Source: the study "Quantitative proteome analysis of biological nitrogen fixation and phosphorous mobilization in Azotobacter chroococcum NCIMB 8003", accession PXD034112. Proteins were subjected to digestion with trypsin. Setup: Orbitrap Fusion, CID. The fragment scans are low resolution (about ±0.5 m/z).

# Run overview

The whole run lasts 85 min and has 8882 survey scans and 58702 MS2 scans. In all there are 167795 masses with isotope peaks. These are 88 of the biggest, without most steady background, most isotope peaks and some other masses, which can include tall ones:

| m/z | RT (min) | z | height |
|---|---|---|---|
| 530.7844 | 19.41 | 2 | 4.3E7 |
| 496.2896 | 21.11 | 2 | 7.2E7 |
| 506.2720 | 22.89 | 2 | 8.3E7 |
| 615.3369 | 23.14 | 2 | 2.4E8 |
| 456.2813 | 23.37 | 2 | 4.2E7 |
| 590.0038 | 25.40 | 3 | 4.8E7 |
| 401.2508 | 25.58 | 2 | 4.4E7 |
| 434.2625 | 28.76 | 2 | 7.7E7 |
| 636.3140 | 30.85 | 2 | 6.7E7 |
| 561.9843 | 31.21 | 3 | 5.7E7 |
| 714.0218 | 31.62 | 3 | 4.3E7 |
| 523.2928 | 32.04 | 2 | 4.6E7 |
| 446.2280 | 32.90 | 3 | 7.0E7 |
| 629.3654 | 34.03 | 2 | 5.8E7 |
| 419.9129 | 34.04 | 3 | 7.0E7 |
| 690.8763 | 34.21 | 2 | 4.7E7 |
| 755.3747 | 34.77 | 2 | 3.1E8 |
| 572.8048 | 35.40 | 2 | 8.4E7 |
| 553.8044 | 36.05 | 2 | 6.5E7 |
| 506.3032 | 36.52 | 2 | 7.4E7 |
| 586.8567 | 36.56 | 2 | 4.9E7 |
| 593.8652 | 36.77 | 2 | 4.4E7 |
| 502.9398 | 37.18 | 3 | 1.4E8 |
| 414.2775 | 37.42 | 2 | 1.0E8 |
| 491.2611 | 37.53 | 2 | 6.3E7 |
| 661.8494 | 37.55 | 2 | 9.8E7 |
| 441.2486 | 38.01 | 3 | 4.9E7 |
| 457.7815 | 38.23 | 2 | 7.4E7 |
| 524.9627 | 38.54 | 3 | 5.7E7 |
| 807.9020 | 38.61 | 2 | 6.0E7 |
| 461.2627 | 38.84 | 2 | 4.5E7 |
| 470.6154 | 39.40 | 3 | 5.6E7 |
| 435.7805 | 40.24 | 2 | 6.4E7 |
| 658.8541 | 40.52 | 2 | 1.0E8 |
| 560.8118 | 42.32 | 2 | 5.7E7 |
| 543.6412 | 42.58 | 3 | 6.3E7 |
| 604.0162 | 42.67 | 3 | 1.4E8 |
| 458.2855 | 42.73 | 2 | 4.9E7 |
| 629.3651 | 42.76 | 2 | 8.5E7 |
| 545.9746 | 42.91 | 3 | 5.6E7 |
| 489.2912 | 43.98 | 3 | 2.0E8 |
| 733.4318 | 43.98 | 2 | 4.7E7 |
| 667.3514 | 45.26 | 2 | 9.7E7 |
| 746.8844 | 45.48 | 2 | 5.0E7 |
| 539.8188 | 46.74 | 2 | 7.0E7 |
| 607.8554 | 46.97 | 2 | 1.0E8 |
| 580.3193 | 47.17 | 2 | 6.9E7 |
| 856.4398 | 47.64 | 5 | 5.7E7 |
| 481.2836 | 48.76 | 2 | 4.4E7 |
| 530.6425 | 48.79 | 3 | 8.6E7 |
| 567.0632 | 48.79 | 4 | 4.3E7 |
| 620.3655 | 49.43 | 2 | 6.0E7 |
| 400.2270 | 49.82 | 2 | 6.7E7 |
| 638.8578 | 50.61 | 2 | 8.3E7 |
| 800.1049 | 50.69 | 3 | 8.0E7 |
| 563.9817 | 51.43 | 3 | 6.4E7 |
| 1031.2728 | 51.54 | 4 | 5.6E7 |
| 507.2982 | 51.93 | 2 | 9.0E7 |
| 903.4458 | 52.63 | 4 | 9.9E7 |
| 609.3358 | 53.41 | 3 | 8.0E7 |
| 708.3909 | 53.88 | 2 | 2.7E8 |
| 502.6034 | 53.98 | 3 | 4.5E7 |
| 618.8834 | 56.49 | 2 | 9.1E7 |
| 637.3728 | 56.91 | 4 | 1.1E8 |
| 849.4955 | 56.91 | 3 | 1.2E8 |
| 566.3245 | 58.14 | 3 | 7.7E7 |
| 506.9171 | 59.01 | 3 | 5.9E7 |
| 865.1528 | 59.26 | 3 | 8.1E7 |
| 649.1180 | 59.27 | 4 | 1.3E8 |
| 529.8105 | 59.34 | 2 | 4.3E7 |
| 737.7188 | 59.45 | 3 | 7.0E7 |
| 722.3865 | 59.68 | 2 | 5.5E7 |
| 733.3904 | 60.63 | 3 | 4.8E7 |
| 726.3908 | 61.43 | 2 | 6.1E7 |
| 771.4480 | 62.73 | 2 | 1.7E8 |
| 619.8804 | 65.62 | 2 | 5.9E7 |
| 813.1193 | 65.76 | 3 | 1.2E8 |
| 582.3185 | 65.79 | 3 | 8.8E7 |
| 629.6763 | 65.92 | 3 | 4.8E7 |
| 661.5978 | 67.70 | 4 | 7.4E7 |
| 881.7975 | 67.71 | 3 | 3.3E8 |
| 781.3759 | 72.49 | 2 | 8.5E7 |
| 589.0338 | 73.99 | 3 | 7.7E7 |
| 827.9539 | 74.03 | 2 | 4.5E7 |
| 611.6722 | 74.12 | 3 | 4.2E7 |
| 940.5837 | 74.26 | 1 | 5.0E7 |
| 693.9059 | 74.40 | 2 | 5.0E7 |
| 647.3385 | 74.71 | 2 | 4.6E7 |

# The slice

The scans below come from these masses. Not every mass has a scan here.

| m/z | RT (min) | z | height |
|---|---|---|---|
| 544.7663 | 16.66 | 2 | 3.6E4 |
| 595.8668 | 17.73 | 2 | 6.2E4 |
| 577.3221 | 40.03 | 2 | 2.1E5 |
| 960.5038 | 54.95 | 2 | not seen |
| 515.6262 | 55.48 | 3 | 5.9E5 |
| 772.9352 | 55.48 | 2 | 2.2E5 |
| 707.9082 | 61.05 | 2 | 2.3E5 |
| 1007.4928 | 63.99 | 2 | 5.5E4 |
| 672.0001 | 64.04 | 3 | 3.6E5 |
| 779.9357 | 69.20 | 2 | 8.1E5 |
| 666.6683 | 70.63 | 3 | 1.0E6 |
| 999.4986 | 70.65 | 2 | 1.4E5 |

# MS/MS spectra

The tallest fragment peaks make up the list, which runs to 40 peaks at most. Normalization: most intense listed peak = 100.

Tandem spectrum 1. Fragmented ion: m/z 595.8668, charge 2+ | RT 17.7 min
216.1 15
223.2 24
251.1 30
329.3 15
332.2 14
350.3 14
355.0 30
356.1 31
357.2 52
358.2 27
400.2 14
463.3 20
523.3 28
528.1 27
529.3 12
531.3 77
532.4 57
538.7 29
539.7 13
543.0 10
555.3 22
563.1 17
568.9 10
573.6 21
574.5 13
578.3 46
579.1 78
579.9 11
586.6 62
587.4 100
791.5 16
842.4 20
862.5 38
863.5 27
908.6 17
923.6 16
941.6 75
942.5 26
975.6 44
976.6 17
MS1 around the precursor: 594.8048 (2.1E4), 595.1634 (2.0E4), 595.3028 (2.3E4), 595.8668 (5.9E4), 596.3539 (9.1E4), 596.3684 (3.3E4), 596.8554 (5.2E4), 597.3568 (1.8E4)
Ion assignments:
m/z 463.3: y4
m/z 791.5: y7
m/z 862.5: y8
m/z 975.6: y9
m/z 216.1: b2
m/z 329.3: b3
m/z 400.2: b4
m/z 586.6: prec-18^2+
m/z 976.6: y9 iso1
Likeliest peptide: SKIASIKSTQK
Est. probability: 90%

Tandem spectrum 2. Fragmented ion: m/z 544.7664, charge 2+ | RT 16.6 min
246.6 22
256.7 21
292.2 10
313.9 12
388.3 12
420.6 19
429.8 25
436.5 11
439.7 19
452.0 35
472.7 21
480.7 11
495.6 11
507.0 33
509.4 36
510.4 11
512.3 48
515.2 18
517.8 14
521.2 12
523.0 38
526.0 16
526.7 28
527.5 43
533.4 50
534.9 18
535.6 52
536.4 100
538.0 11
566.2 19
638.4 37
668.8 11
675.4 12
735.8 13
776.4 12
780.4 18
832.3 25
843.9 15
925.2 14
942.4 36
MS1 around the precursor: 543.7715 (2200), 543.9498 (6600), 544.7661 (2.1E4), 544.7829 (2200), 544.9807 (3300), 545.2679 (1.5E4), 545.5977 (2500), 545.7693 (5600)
Ion assignments:
m/z 452.0: y4
m/z 523.0: y5
m/z 638.4: y6
m/z 388.3: y7^2+
m/z 832.3: y8
m/z 480.7: y9^2+
m/z 509.4: y10^2+
m/z 313.9: b4
m/z 566.2: b6
m/z 942.4: b10
m/z 292.2: y2-18
m/z 925.2: b10-17
m/z 535.6: prec-18^2+
Likeliest peptide: AGQGHDAAAYK
Est. probability: 99%

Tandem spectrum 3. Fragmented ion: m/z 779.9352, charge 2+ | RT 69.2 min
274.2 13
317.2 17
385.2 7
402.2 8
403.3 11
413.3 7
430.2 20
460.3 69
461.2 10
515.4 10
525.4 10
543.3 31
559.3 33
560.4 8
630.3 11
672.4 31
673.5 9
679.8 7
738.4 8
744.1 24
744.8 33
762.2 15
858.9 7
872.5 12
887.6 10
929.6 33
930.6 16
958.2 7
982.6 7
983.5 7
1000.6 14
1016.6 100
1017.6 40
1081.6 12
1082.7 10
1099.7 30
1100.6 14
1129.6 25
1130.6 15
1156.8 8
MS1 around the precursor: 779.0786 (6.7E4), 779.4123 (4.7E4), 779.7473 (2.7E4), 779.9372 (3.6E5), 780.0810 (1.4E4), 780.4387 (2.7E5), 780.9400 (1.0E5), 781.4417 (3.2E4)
Ion assignments:
m/z 274.2: y2
m/z 403.3: y3
m/z 460.3: y4
m/z 559.3: y5
m/z 672.4: y6
m/z 872.5: y8
m/z 929.6: y9
m/z 1016.6: y10
m/z 1129.6: y11
m/z 679.8: y13^2+
m/z 317.2: b3
m/z 430.2: b4
m/z 543.3: b5
m/z 630.3: b6
m/z 887.6: b9
m/z 1000.6: b10
m/z 1099.7: b11
m/z 1156.8: b12
m/z 385.2: y3-18
m/z 413.3: b4-17
m/z 525.4: b5-18
m/z 982.6: b10-18
m/z 983.5: b10-17
m/z 1081.6: b11-18
m/z 402.2: a4
m/z 515.4: a5
m/z 461.2: y4 iso1
m/z 560.4: y5 iso1
m/z 673.5: y6 iso1
m/z 930.6: y9 iso1
m/z 1017.6: y10 iso1
m/z 1082.7: b11-18 iso1
m/z 1100.6: b11 iso1
m/z 1130.6: y11 iso1
Likeliest peptide: SNDLISGSLLVGEVR
Est. probability: 99%

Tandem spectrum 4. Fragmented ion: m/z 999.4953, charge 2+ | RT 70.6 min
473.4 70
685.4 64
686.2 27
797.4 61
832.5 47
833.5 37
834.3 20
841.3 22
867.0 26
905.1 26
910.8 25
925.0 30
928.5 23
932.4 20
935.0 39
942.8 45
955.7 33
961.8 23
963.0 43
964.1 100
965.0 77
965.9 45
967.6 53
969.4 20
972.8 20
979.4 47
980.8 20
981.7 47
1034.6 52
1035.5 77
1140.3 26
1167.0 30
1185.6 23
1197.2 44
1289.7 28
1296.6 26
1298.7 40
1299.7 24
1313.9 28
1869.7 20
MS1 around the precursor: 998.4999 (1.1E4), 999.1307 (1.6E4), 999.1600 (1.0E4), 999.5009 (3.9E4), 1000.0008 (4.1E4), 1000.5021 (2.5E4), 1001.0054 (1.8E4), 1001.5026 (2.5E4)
Ion assignments:
m/z 473.4: y4
m/z 685.4: y6
m/z 832.5: y7
m/z 1034.6: y9
m/z 1298.7: y11
m/z 942.8: y16^2+
m/z 1035.5: b9
m/z 1296.6: b11-17
m/z 1299.7: y11 iso1
Likeliest peptide: NEEDVLTYAMFPDIGRK
Est. probability: 99%

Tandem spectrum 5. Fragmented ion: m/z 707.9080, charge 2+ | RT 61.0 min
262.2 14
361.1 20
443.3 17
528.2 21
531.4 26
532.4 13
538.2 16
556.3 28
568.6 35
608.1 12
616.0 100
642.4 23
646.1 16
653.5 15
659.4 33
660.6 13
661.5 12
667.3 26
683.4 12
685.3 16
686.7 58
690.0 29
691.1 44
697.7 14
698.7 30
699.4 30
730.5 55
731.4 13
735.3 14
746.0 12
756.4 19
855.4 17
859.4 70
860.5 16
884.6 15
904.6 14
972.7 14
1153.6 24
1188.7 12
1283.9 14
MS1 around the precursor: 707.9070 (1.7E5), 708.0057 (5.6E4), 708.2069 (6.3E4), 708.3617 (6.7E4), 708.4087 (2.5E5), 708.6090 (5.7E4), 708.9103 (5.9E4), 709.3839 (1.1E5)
Ion assignments:
m/z 262.2: y2
m/z 531.4: y5
m/z 659.4: y6
m/z 730.5: y7
m/z 859.4: y8
m/z 972.7: y9
m/z 1188.7: y11
m/z 443.3: b4
m/z 556.3: b5
m/z 685.3: b6
m/z 756.4: b7
m/z 884.6: b8
m/z 1153.6: b11
m/z 667.3: b6-18
m/z 642.4: y6-17 or y12-18^2+
m/z 699.4: prec-18^2+
m/z 660.6: y6 iso1
m/z 731.4: y7 iso1
m/z 860.5: y8 iso1
Likeliest peptide: LLDTLEAQGLVSR
Est. probability: 99%

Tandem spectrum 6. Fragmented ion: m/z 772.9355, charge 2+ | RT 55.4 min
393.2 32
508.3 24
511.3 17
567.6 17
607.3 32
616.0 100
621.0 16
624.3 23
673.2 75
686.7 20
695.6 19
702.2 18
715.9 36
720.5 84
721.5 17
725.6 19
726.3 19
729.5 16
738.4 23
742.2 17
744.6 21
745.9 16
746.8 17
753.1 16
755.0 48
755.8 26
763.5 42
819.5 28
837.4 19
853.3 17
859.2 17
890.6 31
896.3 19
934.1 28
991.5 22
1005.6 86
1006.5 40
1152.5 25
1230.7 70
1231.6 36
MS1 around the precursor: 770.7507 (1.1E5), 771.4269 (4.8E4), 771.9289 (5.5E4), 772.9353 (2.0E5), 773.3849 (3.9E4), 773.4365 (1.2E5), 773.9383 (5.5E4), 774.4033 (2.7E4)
Ion assignments:
m/z 393.2: y3
m/z 508.3: y4
m/z 607.3: y5
m/z 720.5: y6
m/z 819.5: y7
m/z 890.6: y8
m/z 1005.6: y9
m/z 567.6: y10^2+
m/z 1230.7: y11
m/z 616.0: y11^2+
m/z 673.2: y12^2+
m/z 729.5: y13^2+
m/z 726.3: b7
m/z 1152.5: b11
m/z 721.5: y6 iso1
m/z 1006.5: y9 iso1
m/z 1231.6: y11 iso1
Likeliest peptide: SLNPKDAVIVDFAR
Est. probability: 99%

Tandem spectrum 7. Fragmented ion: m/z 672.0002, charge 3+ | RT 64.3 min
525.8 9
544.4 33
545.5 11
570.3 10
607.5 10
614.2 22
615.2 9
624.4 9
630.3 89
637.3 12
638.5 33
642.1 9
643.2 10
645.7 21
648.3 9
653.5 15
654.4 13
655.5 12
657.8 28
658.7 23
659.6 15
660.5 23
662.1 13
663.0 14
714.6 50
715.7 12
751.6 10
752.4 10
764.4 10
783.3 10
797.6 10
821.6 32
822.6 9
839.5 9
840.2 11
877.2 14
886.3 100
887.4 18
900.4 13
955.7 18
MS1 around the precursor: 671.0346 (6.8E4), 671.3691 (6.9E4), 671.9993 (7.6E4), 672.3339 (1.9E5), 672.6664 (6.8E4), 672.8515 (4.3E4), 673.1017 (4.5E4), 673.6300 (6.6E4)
Ion assignments:
m/z 525.8: y9^2+
m/z 607.5: y10^2+
m/z 657.8: y11^2+
m/z 714.6: y12^2+
m/z 821.6: y14^2+
m/z 886.3: y15^2+
m/z 783.3: b7-18
m/z 570.3: y5-18 or b5-17
Likeliest peptide: NEEDVLTYAM[Oxidation]FPDIGRK
Est. probability: 90%

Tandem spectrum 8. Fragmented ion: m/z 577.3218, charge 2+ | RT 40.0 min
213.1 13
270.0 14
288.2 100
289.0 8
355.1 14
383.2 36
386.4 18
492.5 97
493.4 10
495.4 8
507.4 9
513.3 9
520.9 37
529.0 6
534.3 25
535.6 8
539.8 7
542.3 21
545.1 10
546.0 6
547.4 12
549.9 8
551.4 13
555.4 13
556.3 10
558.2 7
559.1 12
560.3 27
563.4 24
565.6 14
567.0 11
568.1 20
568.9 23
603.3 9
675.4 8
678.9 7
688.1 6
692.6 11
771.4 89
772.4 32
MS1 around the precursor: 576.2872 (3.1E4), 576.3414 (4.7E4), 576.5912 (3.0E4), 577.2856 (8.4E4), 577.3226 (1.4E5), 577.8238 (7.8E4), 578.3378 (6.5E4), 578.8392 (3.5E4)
Ion assignments:
m/z 603.3: y6
m/z 771.4: y8
m/z 492.5: y10^2+
m/z 520.9: y11^2+
m/z 383.2: b4
m/z 551.4: b6
m/z 772.4: y8 iso1
Likeliest peptide: IGPDPASINAAK
Est. probability: 75%

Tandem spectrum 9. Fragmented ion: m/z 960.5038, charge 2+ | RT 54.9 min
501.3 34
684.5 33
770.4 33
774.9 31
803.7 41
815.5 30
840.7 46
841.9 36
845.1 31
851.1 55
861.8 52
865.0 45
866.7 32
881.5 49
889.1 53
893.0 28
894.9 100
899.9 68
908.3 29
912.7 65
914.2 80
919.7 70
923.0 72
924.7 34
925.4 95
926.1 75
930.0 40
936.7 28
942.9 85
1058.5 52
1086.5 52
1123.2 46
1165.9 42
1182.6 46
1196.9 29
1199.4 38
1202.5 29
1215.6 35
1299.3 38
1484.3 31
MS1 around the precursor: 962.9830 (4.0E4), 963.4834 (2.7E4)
Ion assignments: none
Likeliest peptide: no confident match

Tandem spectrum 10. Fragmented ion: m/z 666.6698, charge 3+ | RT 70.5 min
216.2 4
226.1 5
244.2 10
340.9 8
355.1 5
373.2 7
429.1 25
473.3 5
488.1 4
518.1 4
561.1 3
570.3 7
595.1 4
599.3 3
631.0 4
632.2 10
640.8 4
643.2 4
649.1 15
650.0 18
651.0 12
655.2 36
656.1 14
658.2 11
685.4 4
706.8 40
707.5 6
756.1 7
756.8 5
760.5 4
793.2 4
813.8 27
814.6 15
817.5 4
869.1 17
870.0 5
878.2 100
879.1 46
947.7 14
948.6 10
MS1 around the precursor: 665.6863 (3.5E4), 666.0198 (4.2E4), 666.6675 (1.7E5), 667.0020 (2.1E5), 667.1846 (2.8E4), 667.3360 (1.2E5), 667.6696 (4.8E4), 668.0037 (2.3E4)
Compared with scan 7, this peptide measures about 15.99 Da lighter. Moved by the same mass, divided by the ion's charge: that scan's y10^2+ to 599.3, y11^2+ to 650.0, y12^2+ to 706.8, y14^2+ to 813.8, y15^2+ to 878.2.
Ion assignments:
m/z 473.3: y4
m/z 685.4: y6
m/z 599.3: y10^2+
m/z 650.0: y11^2+
m/z 706.8: y12^2+
m/z 756.1: y13^2+
m/z 813.8: y14^2+
m/z 878.2: y15^2+
m/z 244.2: b2
m/z 373.2: b3
m/z 488.1: b4
m/z 869.1: y15-18^2+
m/z 226.1: b2-18
m/z 355.1: b3-18
m/z 216.2: a2
Likeliest peptide: NEEDVLTYAMFPDIGRK
Est. probability: 99%

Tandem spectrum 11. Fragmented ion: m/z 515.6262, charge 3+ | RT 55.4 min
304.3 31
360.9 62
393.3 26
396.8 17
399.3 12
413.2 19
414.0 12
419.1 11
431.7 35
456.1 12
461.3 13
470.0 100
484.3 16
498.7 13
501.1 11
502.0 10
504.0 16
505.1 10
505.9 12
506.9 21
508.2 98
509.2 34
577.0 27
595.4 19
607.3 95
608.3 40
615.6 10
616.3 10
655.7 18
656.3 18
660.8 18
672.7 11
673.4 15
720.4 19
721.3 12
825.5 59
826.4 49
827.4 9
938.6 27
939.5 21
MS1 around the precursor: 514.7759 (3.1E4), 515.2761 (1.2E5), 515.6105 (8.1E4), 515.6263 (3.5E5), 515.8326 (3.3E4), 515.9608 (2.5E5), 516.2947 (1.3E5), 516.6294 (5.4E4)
The same neutral mass as scan 6, in a different charge state and at about the same time. The peaks in common include scan 6's y3, y4, y5, y6 and y11^2+.
Ion assignments:
m/z 393.3: y3
m/z 508.2: y4
m/z 607.3: y5
m/z 304.3: y5^2+
m/z 720.4: y6
m/z 360.9: y6^2+
m/z 616.3: y11^2+
m/z 825.5: b8
m/z 413.2: b8^2+
m/z 938.6: b9
m/z 470.0: b9^2+
m/z 577.0: b11^2+
m/z 509.2: y4 iso1
m/z 608.3: y5 iso1
m/z 939.5: b9 iso1
Likeliest peptide: SLNPKDAVIVDFAR
Est. probability: 99%

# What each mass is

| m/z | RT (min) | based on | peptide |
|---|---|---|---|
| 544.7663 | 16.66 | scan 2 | AGQGHDAAAYK |
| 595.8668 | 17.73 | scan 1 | SKIASIKSTQK |
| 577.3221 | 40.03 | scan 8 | IGPDPASINAAK (uncertain) |
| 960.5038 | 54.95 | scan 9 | not assigned |
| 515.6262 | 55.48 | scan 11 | SLNPKDAVIVDFAR |
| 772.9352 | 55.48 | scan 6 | SLNPKDAVIVDFAR |
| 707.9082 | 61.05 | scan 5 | LLDTLEAQGLVSR |
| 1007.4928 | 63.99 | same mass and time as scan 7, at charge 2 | NEEDVLTYAM[Oxidation]FPDIGRK |
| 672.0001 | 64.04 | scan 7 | NEEDVLTYAM[Oxidation]FPDIGRK |
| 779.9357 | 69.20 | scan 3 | SNDLISGSLLVGEVR |
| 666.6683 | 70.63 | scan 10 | NEEDVLTYAMFPDIGRK |
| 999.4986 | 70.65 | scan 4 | NEEDVLTYAMFPDIGRK |